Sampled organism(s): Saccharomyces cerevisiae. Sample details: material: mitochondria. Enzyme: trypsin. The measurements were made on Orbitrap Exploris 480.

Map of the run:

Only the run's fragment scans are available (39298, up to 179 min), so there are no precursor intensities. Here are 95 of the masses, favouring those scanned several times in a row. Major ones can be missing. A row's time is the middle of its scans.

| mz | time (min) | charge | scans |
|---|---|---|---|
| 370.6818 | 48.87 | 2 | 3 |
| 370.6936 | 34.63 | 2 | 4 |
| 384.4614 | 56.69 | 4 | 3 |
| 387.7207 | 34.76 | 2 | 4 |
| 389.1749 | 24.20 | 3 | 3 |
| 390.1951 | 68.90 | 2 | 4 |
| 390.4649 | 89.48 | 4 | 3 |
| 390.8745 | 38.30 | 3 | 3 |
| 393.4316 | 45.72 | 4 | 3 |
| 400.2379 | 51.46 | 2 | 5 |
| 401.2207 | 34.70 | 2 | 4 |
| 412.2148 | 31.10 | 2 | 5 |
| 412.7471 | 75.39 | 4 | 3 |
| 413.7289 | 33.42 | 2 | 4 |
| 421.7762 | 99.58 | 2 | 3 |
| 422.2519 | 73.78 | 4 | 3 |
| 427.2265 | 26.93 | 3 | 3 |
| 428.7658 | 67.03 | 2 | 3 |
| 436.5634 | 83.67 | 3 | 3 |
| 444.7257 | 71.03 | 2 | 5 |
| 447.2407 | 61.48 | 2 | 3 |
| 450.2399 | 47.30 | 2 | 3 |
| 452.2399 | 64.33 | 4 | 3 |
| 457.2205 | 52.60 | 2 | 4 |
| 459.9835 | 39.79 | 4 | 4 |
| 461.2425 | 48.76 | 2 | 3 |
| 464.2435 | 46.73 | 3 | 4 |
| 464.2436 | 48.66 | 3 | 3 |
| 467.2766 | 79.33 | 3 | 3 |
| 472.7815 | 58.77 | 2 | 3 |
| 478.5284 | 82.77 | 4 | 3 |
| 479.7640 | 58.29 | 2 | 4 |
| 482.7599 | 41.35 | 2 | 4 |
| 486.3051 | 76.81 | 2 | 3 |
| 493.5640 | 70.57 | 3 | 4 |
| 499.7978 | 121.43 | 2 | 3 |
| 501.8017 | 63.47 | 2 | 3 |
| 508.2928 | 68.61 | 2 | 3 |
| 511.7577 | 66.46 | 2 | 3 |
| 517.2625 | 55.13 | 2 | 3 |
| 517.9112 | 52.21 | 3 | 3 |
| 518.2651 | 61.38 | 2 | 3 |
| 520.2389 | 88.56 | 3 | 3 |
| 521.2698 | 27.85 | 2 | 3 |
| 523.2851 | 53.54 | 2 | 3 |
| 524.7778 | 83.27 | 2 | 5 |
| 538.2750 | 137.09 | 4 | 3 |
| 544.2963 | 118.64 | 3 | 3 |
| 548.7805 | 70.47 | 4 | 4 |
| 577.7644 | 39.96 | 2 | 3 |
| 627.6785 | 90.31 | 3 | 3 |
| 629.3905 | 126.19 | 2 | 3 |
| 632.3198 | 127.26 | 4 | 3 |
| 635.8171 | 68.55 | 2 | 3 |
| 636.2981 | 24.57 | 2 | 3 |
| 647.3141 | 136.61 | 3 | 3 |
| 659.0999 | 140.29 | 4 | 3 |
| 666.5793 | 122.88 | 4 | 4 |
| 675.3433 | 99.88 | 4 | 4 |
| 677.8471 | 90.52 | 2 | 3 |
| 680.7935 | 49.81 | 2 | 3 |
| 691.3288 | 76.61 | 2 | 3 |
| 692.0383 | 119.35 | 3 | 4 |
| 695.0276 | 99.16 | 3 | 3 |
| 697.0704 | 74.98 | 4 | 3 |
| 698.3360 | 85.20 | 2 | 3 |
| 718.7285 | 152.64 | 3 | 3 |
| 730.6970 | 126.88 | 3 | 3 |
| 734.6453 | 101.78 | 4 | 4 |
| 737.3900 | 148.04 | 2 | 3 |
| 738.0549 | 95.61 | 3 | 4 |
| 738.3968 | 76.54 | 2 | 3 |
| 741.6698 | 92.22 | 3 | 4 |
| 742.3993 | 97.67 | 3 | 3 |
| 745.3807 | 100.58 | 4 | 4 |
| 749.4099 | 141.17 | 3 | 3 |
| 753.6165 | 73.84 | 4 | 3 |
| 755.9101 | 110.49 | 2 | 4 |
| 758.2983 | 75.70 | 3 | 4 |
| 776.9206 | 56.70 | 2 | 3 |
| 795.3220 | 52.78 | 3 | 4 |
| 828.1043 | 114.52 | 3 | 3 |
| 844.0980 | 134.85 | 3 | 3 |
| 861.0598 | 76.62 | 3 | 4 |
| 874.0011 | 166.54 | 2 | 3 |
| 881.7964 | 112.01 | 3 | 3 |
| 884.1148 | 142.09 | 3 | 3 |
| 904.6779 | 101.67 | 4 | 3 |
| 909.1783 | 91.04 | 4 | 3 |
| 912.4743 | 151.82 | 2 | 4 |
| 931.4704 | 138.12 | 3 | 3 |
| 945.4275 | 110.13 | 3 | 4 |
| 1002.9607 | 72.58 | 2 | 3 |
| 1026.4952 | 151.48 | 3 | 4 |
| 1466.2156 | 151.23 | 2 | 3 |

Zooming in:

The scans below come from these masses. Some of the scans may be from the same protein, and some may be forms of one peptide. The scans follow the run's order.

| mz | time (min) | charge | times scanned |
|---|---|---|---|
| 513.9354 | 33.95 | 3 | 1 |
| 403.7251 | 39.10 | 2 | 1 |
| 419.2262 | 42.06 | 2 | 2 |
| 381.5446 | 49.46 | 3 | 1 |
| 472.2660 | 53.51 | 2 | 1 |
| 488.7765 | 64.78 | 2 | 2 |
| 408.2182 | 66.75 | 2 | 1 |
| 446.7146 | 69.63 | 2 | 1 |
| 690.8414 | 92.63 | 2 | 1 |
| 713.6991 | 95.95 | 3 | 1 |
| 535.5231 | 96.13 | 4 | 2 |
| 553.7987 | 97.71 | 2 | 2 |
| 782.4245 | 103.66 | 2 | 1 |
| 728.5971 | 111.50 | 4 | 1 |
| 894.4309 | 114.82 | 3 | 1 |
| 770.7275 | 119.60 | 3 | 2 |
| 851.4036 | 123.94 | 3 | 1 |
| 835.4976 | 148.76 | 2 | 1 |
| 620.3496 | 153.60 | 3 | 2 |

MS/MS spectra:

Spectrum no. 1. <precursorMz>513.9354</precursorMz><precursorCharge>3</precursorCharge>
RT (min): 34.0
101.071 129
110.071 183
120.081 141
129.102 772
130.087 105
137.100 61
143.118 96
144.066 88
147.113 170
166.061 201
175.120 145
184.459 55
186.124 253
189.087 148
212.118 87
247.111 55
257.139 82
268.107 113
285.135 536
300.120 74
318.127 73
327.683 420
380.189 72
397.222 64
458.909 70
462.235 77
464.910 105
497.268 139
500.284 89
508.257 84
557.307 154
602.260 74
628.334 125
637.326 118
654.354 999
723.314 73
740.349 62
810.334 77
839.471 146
Sequences that fit: {"FHSTEVGKPGPQQK": 0.99}
Fragment matches: [(101.071, "Q immonium"), (110.071, "H immonium"), (120.081, "F immonium"), (129.102, "y1-H2O"), (130.087, "y1-NH3"), (147.113, "y1"), (186.124, "int(GK)"), (189.087, "int(ST)"), (257.139, "a2"), (285.135, "b2"), (300.120, "int(STE-H2O)"), (318.127, "int(STE)"), (327.683, "y6++"), (464.910, "y13+++"), (500.284, "y4"), (508.257, "precursor-NH3+++"), (557.307, "y5"), (602.260, "b5"), (628.334, "y12++"), (637.326, "y6-NH3"), (654.354, "y6"), (740.349, "b7-H2O"), (839.471, "y8")]

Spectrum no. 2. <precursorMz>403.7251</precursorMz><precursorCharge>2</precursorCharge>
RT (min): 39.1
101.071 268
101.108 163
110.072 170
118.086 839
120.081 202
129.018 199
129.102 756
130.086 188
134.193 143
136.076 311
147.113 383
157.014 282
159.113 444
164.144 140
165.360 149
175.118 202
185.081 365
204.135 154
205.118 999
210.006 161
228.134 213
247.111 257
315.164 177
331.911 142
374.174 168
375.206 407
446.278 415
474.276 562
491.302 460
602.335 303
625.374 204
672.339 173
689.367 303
Sequences that fit: {"KVM[+15.9949]VQSV": 0.98}
Fragment matches: [(101.071, "Q immonium"), (101.108, "a1"), (118.086, "y1"), (205.118, "y2"), (315.164, "y3-H2O"), (375.206, "b3"), (446.278, "a4"), (474.276, "b4"), (602.335, "b5"), (672.339, "b6-NH3"), (689.367, "b6")]

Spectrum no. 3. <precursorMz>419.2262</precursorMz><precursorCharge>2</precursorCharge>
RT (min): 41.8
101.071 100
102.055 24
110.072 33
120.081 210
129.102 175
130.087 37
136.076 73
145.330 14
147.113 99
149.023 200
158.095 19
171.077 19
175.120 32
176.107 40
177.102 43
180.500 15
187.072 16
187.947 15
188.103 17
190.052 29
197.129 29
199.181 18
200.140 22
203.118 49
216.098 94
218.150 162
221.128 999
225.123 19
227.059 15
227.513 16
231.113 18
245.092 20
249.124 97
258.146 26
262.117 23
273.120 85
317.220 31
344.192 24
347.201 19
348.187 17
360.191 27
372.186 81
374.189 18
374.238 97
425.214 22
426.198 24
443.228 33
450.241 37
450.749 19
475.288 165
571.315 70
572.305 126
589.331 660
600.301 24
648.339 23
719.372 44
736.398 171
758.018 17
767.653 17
Sequences that fit: {"TFNTGVAK": 0.99}
Fragment matches: [(120.081, "F immonium"), (129.102, "y1-H2O"), (130.087, "y1-NH3"), (147.113, "y1"), (188.103, "int(NT-CO)"), (200.140, "y2-H2O"), (216.098, "int(NT)"), (218.150, "y2"), (221.128, "a2"), (231.113, "b2-H2O"), (249.124, "b2"), (258.146, "int(TGV)"), (262.117, "int(FN)"), (273.120, "int(NTG)"), (317.220, "y3"), (360.191, "y7-NH3++"), (372.186, "int(NTGV)"), (374.238, "y4"), (475.288, "y5"), (571.315, "y6-H2O"), (572.305, "y6-NH3"), (589.331, "y6"), (719.372, "y7-NH3"), (736.398, "y7")]

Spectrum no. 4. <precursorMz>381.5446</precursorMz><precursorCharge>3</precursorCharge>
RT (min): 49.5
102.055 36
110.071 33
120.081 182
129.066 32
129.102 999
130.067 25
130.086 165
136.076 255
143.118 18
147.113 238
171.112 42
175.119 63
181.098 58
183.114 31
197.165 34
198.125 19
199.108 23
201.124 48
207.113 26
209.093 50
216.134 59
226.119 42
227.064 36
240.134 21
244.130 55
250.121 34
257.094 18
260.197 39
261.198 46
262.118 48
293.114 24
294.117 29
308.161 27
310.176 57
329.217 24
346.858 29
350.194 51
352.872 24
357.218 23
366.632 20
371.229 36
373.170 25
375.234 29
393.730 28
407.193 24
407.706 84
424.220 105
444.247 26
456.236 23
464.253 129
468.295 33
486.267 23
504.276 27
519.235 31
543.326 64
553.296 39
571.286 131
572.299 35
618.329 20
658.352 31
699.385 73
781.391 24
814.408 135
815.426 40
Sequences that fit: {"SKLDKFNYK": 0.99}
Fragment matches: [(120.081, "F immonium"), (129.102, "y1-H2O"), (130.086, "y1-NH3"), (136.076, "Y immonium"), (147.113, "y1"), (198.125, "b2-H2O"), (199.108, "b2-NH3"), (216.134, "b2"), (244.130, "int(DK)"), (262.118, "int(FN)"), (310.176, "y2"), (329.217, "b3"), (350.194, "y5++"), (407.193, "y3-NH3"), (407.706, "y6++"), (424.220, "y3"), (444.247, "b4"), (464.253, "y7++"), (571.286, "y4"), (699.385, "y5"), (814.408, "y6")]

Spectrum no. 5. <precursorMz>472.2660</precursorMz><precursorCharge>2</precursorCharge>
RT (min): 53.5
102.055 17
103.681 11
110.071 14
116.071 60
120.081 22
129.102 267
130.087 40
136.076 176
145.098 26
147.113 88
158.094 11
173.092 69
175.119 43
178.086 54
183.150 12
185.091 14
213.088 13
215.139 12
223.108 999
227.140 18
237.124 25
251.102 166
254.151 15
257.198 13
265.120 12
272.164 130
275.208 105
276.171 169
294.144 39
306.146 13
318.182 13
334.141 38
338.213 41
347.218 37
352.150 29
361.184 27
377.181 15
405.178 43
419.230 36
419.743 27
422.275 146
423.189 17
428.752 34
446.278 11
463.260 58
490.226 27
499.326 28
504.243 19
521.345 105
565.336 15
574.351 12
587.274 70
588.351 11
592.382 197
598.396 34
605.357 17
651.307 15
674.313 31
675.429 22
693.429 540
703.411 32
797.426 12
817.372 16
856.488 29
Sequences that fit: {"SYTAVFKK": 0.99}
Fragment matches: [(120.081, "F immonium"), (129.102, "y1-H2O"), (130.087, "y1-NH3"), (136.076, "Y immonium"), (145.098, "int(TA-CO)"), (147.113, "y1"), (173.092, "int(TA)"), (223.108, "a2"), (237.124, "int(YT-CO)"), (251.102, "b2"), (257.198, "y2-H2O"), (265.120, "int(YT)"), (275.208, "y2"), (276.171, "int(FK)"), (318.182, "int(AVF)"), (334.141, "b3-H2O"), (338.213, "y6-H2O++"), (347.218, "y6++"), (352.150, "b3"), (405.178, "b4-H2O"), (419.230, "int(TAVF)"), (419.743, "y7-H2O++"), (422.275, "y3"), (423.189, "b4"), (428.752, "y7++"), (446.278, "int(AVFK)"), (463.260, "precursor-H2O++"), (504.243, "b5-H2O"), (521.345, "y4"), (592.382, "y5"), (651.307, "b6-H2O"), (693.429, "y6"), (797.426, "b7"), (856.488, "y7")]

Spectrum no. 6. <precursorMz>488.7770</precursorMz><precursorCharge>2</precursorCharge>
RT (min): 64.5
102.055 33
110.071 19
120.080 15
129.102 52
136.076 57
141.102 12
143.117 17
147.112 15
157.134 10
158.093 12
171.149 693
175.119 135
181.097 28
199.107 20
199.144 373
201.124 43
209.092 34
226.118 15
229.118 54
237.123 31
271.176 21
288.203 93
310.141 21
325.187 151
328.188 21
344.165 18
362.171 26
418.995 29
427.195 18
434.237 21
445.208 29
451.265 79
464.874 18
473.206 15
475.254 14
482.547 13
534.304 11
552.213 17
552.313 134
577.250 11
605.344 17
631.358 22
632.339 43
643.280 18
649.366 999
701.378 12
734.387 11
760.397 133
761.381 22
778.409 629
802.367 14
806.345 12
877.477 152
Sequences that fit: {"VVEPTYIR": 0.99}
Fragment matches: [(102.055, "E immonium"), (136.076, "Y immonium"), (158.093, "y1-NH3"), (171.149, "a2"), (175.119, "y1"), (181.097, "int(PT-H2O)"), (199.107, "int(PT)"), (199.144, "b2"), (201.124, "int(VE-CO)"), (229.118, "int(VE)"), (271.176, "y2-NH3"), (288.203, "y2"), (325.187, "y5++"), (328.188, "b3"), (362.171, "int(PTY)"), (434.237, "y3-NH3"), (451.265, "y3"), (475.254, "int(PTYI)"), (534.304, "y4-H2O"), (552.313, "y4"), (631.358, "y5-H2O"), (632.339, "y5-NH3"), (649.366, "y5"), (760.397, "y6-H2O"), (761.381, "y6-NH3"), (778.409, "y6"), (877.477, "y7")]

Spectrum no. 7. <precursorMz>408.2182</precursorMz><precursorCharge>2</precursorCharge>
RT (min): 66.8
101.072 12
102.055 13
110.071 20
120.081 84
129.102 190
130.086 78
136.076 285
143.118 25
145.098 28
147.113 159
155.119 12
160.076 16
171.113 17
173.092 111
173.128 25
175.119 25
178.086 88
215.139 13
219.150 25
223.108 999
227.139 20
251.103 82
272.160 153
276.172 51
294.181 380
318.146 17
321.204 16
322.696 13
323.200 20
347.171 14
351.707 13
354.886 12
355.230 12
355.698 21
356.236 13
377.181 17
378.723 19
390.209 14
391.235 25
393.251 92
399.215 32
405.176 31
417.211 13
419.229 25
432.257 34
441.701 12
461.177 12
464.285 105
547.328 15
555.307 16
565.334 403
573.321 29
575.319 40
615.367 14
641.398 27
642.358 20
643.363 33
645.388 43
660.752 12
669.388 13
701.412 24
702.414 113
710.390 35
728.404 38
Compared with scan 5, this peptide measures about 128.10 Da lighter. Shared peaks include that scan's b2 and y1. Moved by the same mass: scan 5's y3 to 294.181 (y2 here), y4 to 393.251 (y3 here), y5 to 464.285 (y4 here), y6 to 565.334 (y5 here), y7 to 728.404 (y6 here).
Sequences that fit: {"SYTAVFK": 0.99}
Fragment matches: [(120.081, "F immonium"), (129.102, "y1-H2O"), (130.086, "y1-NH3"), (136.076, "Y immonium"), (143.118, "int(AV-CO)"), (145.098, "int(TA-CO)"), (147.113, "y1"), (171.113, "int(AV)"), (173.092, "int(TA)"), (223.108, "a2"), (251.103, "b2"), (272.160, "int(TAV)"), (276.172, "y2-H2O"), (294.181, "y2"), (355.698, "y6-H2O++"), (393.251, "y3"), (399.215, "precursor-H2O++"), (405.176, "b4-H2O"), (419.229, "int(TAVF)"), (464.285, "y4"), (547.328, "y5-H2O"), (565.334, "y5"), (710.390, "y6-H2O"), (728.404, "y6")]

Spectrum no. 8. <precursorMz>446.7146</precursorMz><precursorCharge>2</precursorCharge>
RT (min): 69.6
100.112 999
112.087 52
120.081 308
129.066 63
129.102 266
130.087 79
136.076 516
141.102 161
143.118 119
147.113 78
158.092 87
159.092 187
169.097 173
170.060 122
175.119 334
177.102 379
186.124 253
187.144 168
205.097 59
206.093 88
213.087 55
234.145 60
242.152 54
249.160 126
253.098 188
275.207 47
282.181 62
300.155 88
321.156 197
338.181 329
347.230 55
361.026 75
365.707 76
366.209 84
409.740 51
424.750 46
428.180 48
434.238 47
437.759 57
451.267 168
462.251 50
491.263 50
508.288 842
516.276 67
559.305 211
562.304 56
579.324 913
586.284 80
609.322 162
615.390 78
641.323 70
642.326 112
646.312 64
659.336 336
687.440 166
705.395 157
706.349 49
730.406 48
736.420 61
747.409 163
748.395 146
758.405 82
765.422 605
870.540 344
Sequences that fit: {"WM[+15.9949]PDLSK": 0.90}
Fragment matches: [(129.102, "y1-H2O"), (130.087, "y1-NH3"), (147.113, "y1"), (159.092, "W immonium"), (234.145, "y2"), (347.230, "y3"), (462.251, "y4"), (559.305, "y5"), (706.349, "y6")]

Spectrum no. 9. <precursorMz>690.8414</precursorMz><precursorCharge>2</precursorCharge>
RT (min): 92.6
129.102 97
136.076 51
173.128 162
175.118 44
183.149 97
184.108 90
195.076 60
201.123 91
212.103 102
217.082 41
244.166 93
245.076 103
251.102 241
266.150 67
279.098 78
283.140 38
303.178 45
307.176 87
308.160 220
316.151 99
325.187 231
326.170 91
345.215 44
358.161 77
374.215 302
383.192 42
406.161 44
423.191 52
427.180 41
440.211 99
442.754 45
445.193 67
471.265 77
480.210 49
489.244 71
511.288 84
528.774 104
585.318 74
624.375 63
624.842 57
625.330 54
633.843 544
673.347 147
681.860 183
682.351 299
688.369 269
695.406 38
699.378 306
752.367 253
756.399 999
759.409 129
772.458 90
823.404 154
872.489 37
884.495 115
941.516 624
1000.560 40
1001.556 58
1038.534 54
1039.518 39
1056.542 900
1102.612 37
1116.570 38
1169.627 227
Sequences that fit: {"SLDELAPLM[+15.9949]M[+15.9949]TK": 0.90}
Fragment matches: [(129.102, "y1-H2O"), (173.128, "a2"), (201.123, "b2"), (316.151, "b3"), (427.180, "b4-H2O"), (445.193, "b4"), (688.369, "y6-CH4SO"), (752.367, "y6"), (759.409, "y7-CH4SO"), (823.404, "y7"), (872.489, "y8-CH4SO")]

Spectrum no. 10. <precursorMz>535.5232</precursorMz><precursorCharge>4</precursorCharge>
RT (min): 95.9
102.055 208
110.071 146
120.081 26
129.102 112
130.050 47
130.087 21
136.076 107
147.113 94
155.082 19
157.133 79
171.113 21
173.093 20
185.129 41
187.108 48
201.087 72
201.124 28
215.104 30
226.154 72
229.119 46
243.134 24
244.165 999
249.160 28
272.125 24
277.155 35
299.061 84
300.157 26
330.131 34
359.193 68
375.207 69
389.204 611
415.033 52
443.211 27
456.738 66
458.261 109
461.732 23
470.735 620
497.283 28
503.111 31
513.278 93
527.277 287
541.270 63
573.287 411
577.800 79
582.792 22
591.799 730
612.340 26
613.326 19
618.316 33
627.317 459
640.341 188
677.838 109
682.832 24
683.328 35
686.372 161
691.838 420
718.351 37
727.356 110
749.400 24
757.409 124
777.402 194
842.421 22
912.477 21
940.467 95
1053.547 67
Sequences that fit: {"RTPGEVHYIEAEALDVDPK": 0.99}
Fragment matches: [(102.055, "E immonium"), (110.071, "H immonium"), (129.102, "y1-H2O"), (130.087, "y1-NH3"), (136.076, "Y immonium"), (147.113, "y1"), (155.082, "int(PG)"), (157.133, "int(AL-CO)"), (173.093, "int(EA-CO)"), (185.129, "int(AL)"), (187.108, "int(DV-CO)"), (201.087, "int(EA)"), (201.124, "int(EV-CO)"), (215.104, "int(DV)"), (226.154, "y2-H2O"), (229.119, "int(EV)"), (243.134, "int(IE)"), (244.165, "y2"), (249.160, "int(YI-CO)"), (272.125, "int(AEA)"), (277.155, "int(YI)"), (300.157, "int(ALD)"), (330.131, "int(EAE)"), (359.193, "y3"), (389.204, "b7++"), (443.211, "int(IEAE)"), (458.261, "y4"), (461.732, "b8-H2O++"), (470.735, "b8++"), (513.278, "a5"), (527.277, "b9++"), (541.270, "b5"), (573.287, "y5"), (582.792, "b10-H2O++"), (591.799, "b10++"), (618.316, "b11-H2O++"), (627.317, "b11++"), (640.341, "b6"), (682.832, "b12-H2O++"), (683.328, "b12-NH3++"), (686.372, "y6"), (691.838, "b12++"), (718.351, "b13-H2O++"), (727.356, "b13++"), (749.400, "a7"), (757.409, "y7"), (777.402, "b7"), (940.467, "b8"), (1053.547, "b9")]

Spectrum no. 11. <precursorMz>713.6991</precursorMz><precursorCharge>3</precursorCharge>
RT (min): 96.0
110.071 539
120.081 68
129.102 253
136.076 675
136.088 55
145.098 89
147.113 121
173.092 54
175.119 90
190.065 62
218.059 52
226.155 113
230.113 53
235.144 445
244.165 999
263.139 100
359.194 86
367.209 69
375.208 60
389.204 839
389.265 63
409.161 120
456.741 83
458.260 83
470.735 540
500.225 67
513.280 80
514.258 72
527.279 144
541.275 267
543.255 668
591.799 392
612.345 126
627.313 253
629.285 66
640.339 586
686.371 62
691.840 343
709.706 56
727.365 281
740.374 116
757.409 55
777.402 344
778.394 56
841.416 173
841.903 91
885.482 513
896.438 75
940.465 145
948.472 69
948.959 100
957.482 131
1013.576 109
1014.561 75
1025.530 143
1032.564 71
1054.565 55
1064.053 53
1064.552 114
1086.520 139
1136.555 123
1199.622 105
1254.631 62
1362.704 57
The same neutral mass as scan 10, in a different charge state and at about the same time. Shared peaks include that scan's b12++, b13++, y1, y2, y3, y4, y6 and y7.
Sequences that fit: {"RTPGEVHYIEAEALDVDPK": 0.90}
Fragment matches: [(110.071, "H immonium"), (129.102, "y1-H2O"), (136.076, "Y immonium"), (147.113, "y1"), (226.155, "y2-H2O"), (244.165, "y2"), (359.194, "y3"), (389.204, "b7++"), (458.260, "y4"), (470.735, "b8++"), (513.280, "a5"), (527.279, "b9++"), (541.275, "b5"), (543.255, "int(HYIE)"), (591.799, "b10++"), (612.345, "a6"), (627.313, "b11++"), (640.339, "b6"), (686.371, "y6"), (691.840, "b12++"), (727.365, "b13++"), (740.374, "y7-NH3"), (757.409, "y7"), (777.402, "b7"), (841.416, "b15++"), (940.465, "b8"), (948.472, "b17++"), (957.482, "y9"), (1086.520, "y10"), (1199.622, "y11")]

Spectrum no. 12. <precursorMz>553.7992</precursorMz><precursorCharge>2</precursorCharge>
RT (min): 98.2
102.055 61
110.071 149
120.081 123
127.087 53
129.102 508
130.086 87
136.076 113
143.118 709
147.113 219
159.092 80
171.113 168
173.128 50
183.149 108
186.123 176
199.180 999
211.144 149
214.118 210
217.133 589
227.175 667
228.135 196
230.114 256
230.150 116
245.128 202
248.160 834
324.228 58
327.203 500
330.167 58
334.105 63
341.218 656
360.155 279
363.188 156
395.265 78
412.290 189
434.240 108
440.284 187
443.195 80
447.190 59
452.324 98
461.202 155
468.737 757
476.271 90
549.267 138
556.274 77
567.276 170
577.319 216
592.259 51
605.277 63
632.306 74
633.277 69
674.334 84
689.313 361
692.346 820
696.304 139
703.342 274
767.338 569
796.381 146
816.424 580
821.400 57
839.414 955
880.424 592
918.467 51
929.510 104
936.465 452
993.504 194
Sequences that fit: {"ILIAM[+15.9949]DWTK": 0.99}
Fragment matches: [(129.102, "y1-H2O"), (130.086, "y1-NH3"), (147.113, "y1"), (159.092, "W immonium"), (199.180, "a2"), (227.175, "b2"), (230.150, "y2-H2O"), (248.160, "y2"), (334.105, "int(AM[+15.9949]D)"), (434.240, "y3"), (447.190, "int(IAM[+15.9949]D)"), (549.267, "y4"), (632.306, "y5-CH4SO"), (696.304, "y5"), (703.342, "y6-CH4SO"), (767.338, "y6"), (816.424, "y7-CH4SO"), (880.424, "y7"), (929.510, "y8-CH4SO"), (993.504, "y8")]
Probably mixed in: GLPFDTIDTK, 2+, precursor 553.79. Ions: b2 171.113, y3 363.188, y4 476.271, y5 577.319, y6 692.346, y7 839.414, y8 936.465

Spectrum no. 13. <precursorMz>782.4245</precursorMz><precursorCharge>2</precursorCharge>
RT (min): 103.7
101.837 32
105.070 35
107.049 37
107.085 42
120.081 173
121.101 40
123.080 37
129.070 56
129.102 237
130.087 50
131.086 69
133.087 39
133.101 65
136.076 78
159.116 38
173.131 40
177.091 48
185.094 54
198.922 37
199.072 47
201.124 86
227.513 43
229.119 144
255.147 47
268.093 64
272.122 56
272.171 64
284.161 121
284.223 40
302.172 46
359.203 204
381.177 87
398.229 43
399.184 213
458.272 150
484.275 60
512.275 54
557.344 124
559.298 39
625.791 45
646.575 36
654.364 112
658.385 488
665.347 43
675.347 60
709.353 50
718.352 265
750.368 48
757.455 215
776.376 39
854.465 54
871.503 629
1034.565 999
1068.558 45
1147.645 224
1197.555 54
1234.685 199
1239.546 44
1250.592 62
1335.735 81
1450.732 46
Sequences that fit: {"LDTSLYNVTVVSPR": 0.99}
Fragment matches: [(136.076, "Y immonium"), (185.094, "int(SP)"), (201.124, "a2"), (229.119, "b2"), (255.147, "y2-NH3"), (272.171, "y2"), (284.161, "int(VSP)"), (302.172, "a3"), (359.203, "y3"), (399.184, "b4-H2O"), (458.272, "y4"), (512.275, "b5-H2O"), (557.344, "y5"), (658.385, "y6"), (675.347, "b6-H2O"), (757.455, "y7"), (854.465, "y8-NH3"), (871.503, "y8"), (1034.565, "y9"), (1147.645, "y10"), (1234.685, "y11"), (1335.735, "y12"), (1450.732, "y13")]

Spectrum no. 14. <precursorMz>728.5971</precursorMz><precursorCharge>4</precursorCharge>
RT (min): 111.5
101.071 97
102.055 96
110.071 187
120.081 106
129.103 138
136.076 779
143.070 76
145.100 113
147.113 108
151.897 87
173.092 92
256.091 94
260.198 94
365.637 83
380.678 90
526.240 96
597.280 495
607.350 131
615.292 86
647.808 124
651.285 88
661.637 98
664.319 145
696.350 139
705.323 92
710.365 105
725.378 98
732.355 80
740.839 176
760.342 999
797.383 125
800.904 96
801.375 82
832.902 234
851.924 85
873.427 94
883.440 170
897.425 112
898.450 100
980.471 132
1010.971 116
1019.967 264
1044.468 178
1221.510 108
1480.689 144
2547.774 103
Sequences that fit: {"HM[+15.9949]GALAYIGSETAIADLHM[+15.9949]GDSSYQLK": 0.99}
Fragment matches: [(101.071, "Q immonium"), (102.055, "E immonium"), (110.071, "H immonium"), (129.103, "y1-H2O"), (136.076, "Y immonium"), (147.113, "y1"), (173.092, "int(TA)"), (260.198, "y2"), (380.678, "b7++"), (526.240, "b5"), (597.280, "b6"), (615.292, "b12-H2O++"), (647.808, "y11++"), (696.350, "b7-CH4SO"), (705.323, "y12++"), (725.378, "y6"), (740.839, "y13++"), (760.342, "b7"), (797.383, "y14++"), (800.904, "y15-CH4SO++"), (832.902, "y15++"), (873.427, "b8"), (883.440, "y16++"), (897.425, "y8"), (980.471, "y9-CH4SO"), (1010.971, "y19-H2O++"), (1019.967, "y19++"), (1044.468, "y9"), (1480.689, "y13")]

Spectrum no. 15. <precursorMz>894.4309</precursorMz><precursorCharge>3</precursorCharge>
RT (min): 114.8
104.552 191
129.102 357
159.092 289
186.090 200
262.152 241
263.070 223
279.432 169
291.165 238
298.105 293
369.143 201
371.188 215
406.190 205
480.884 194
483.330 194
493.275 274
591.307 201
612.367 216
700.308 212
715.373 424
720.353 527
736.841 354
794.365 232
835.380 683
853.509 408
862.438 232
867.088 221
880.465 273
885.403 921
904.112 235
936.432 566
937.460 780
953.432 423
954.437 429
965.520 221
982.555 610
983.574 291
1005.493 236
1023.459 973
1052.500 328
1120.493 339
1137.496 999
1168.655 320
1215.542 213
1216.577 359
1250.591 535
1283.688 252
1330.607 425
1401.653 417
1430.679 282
Sequences that fit: {"KLQIEQLEWDM[+15.9949]LNSTDETEVSR as its M+1 isotope": 0.75, "KLQIEQLEW[+15.9949]DMLNSTDETEVSR as its M+1 isotope": 0.25}
Fragment matches for the leading candidate: [(159.092, "W immonium"), (262.152, "y2"), (263.070, "int(DM[+15.9949])"), (483.330, "b4"), (591.307, "y5"), (612.367, "b5"), (720.353, "y6"), (835.380, "y7"), (853.509, "b7"), (936.432, "y8"), (965.520, "b8-NH3"), (982.555, "b8"), (1023.459, "y9"), (1120.493, "y10-NH3"), (1137.496, "y10"), (1168.655, "b9"), (1250.591, "y11"), (1283.688, "b10"), (1430.679, "b11")]

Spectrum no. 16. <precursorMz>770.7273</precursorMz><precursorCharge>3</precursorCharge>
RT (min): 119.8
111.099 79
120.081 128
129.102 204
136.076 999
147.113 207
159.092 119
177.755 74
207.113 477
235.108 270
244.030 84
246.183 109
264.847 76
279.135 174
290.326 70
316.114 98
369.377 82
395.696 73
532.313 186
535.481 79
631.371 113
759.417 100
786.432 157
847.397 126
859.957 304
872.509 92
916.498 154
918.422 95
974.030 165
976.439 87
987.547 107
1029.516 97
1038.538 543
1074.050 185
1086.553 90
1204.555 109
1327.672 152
Sequences that fit: {"YAEDLFARDEIDLQVNTAVK": 0.99}
Fragment matches: [(120.081, "F immonium"), (129.102, "y1-H2O"), (136.076, "Y immonium"), (147.113, "y1"), (207.113, "a2"), (235.108, "b2"), (246.183, "y2"), (316.114, "int(AED)"), (532.313, "y5"), (631.371, "y6"), (786.432, "y14++"), (859.957, "y15++"), (872.509, "y8"), (916.498, "y16++"), (974.030, "y17++"), (987.547, "y9"), (1029.516, "y18-H2O++"), (1038.538, "y18++"), (1074.050, "y19++"), (1327.672, "y12-NH3")]

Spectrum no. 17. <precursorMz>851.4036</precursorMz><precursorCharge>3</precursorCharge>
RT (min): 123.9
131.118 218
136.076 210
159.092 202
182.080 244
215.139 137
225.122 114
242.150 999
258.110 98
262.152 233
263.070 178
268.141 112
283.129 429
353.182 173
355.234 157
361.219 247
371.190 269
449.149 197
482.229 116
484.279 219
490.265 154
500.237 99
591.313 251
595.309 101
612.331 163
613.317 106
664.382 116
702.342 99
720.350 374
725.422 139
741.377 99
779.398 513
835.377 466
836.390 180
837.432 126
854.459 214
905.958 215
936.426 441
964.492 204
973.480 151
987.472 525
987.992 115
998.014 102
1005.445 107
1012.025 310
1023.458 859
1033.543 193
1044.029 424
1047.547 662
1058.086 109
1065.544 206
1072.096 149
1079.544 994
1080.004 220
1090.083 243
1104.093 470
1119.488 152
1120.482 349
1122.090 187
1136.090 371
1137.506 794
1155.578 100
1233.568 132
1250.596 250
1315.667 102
Sequences that fit: {"LQIEQLEWDM[+15.9949]LNSTDETEVSR": 0.90}
Fragment matches: [(159.092, "W immonium"), (225.122, "b2-NH3"), (242.150, "b2"), (258.110, "int(EQ)"), (262.152, "y2"), (263.070, "int(DM[+15.9949])"), (353.182, "int(QIE-H2O)"), (355.234, "b3"), (361.219, "y3"), (371.190, "int(QIE)"), (449.149, "int(WDM[+15.9949])"), (484.279, "b4"), (490.265, "y4"), (500.237, "int(EQLE)"), (591.313, "y5"), (595.309, "b5-NH3"), (612.331, "b5"), (702.342, "y6-H2O"), (720.350, "y6"), (725.422, "b6"), (835.377, "y7"), (837.432, "b7-NH3"), (854.459, "b7"), (936.426, "y8"), (1005.445, "y9-H2O"), (1023.458, "y9"), (1119.488, "y10-H2O"), (1120.482, "y10-NH3"), (1137.506, "y10"), (1155.578, "b9"), (1233.568, "y11-NH3"), (1250.596, "y11")]

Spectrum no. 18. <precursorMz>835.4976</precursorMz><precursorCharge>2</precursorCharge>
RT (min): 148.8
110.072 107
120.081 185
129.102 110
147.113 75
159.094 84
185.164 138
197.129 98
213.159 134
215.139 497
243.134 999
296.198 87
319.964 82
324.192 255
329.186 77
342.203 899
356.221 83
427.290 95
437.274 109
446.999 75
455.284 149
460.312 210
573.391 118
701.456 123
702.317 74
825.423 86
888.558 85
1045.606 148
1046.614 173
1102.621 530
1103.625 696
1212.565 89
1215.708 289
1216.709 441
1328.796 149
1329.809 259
Sequences that fit: {"ELVILGTGWGAISLLK": 0.99}
Fragment matches: [(129.102, "y1-H2O"), (147.113, "y1"), (159.094, "W immonium"), (185.164, "int(LV-CO)"), (213.159, "int(LV)"), (215.139, "a2"), (243.134, "b2"), (324.192, "b3-H2O"), (342.203, "b3"), (427.290, "a4"), (437.274, "b4-H2O"), (455.284, "b4"), (460.312, "y4"), (573.391, "y5"), (701.456, "y7"), (1045.606, "y10"), (1046.614, "y10 iso1"), (1102.621, "y11"), (1103.625, "y11 iso1"), (1215.708, "y12"), (1328.796, "y13")]

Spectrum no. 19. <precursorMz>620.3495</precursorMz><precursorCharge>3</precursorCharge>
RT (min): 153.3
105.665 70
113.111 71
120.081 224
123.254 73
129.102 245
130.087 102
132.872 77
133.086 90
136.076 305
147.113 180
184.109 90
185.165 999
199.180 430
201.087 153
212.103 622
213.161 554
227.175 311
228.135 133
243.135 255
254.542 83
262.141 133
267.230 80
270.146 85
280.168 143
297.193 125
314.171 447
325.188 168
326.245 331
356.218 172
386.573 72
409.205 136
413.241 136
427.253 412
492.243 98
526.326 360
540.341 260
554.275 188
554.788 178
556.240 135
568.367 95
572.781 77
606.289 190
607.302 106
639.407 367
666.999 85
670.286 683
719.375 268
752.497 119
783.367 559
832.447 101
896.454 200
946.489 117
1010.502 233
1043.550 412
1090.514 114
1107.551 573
Sequences that fit: {"VILIEALPNILNM[+15.9949]FDK": 0.99}
Fragment matches: [(120.081, "F immonium"), (129.102, "y1-H2O"), (130.087, "y1-NH3"), (147.113, "y1"), (184.109, "int(PN-CO)"), (185.165, "a2"), (199.180, "int(IL-CO)"), (201.087, "int(EA)"), (212.103, "int(PN)"), (213.161, "b2"), (227.175, "int(IL)"), (228.135, "int(NI)"), (243.135, "int(IE)"), (262.141, "y2"), (314.171, "int(IEA)"), (325.188, "int(LPN)"), (326.245, "b3"), (356.218, "int(LIE)"), (409.205, "y3"), (427.253, "int(LIEA)"), (492.243, "y4-CH4SO"), (554.275, "y9++"), (556.240, "y4"), (568.367, "b5"), (606.289, "y5-CH4SO"), (639.407, "b6"), (670.286, "y5"), (719.375, "y6-CH4SO"), (752.497, "b7"), (783.367, "y6"), (896.454, "y7"), (1010.502, "y8"), (1043.550, "y9-CH4SO"), (1090.514, "y9-NH3"), (1107.551, "y9")]

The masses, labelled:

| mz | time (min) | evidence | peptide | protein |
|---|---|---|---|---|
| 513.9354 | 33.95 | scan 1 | FHSTEVGKPGPQQK | NDE2 |
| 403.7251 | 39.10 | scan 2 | KVM[+15.9949]VQSV | NDE2 |
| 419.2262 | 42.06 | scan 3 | TFNTGVAK | RSM7 |
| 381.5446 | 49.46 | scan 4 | SKLDKFNYK | NDE2 |
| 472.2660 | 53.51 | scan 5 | SYTAVFKK | NDE2 |
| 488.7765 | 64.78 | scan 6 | VVEPTYIR | NDE2 |
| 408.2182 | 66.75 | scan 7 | SYTAVFK | NDE2 |
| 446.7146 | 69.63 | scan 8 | WM[+15.9949]PDLSK | NDE2 |
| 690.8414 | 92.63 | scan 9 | SLDELAPLM[+15.9949]M[+15.9949]TK | RSM7 |
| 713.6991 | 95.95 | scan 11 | RTPGEVHYIEAEALDVDPK | NDE2 |
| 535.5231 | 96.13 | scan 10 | RTPGEVHYIEAEALDVDPK | NDE2 |
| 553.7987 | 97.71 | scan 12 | ILIAM[+15.9949]DWTK | NDE2 |
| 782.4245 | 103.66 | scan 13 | LDTSLYNVTVVSPR | NDE2 |
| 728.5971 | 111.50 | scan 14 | HM[+15.9949]GALAYIGSETAIADLHM[+15.9949]GDSSYQLK | NDE2 |
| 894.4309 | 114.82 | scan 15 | KLQIEQLEWDM[+15.9949]LNSTDETEVSR as its M+1 isotope (site uncertain) | NDE2 |
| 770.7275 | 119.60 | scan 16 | YAEDLFARDEIDLQVNTAVK | NDE2 |
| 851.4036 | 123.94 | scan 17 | LQIEQLEWDM[+15.9949]LNSTDETEVSR | NDE2 |
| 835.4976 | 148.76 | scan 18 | ELVILGTGWGAISLLK | NDE2 |
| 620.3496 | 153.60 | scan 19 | VILIEALPNILNM[+15.9949]FDK | NDE2 |

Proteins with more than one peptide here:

- Scans 1, 2, 4, 5, 6, 7, 8, 10, 11, 12, 13, 14, 15, 16, 17, 18 and 19: 16 peptides of External NADH-ubiquinone oxidoreductase 2, mitochondrial (NDE2, Q07500). These scans cover residues 27-40, 44-51, 99-114, 116-129, 161-179, 182-188, 289-295, 299-314, 319-346, 438-459, 469-504 and 527-535 of its 545 residues.
- Scans 3 and 9: 2 peptides of Small ribosomal subunit protein uS7m (RSM7, P47150). These scans cover residues 156-175 of its 247 residues.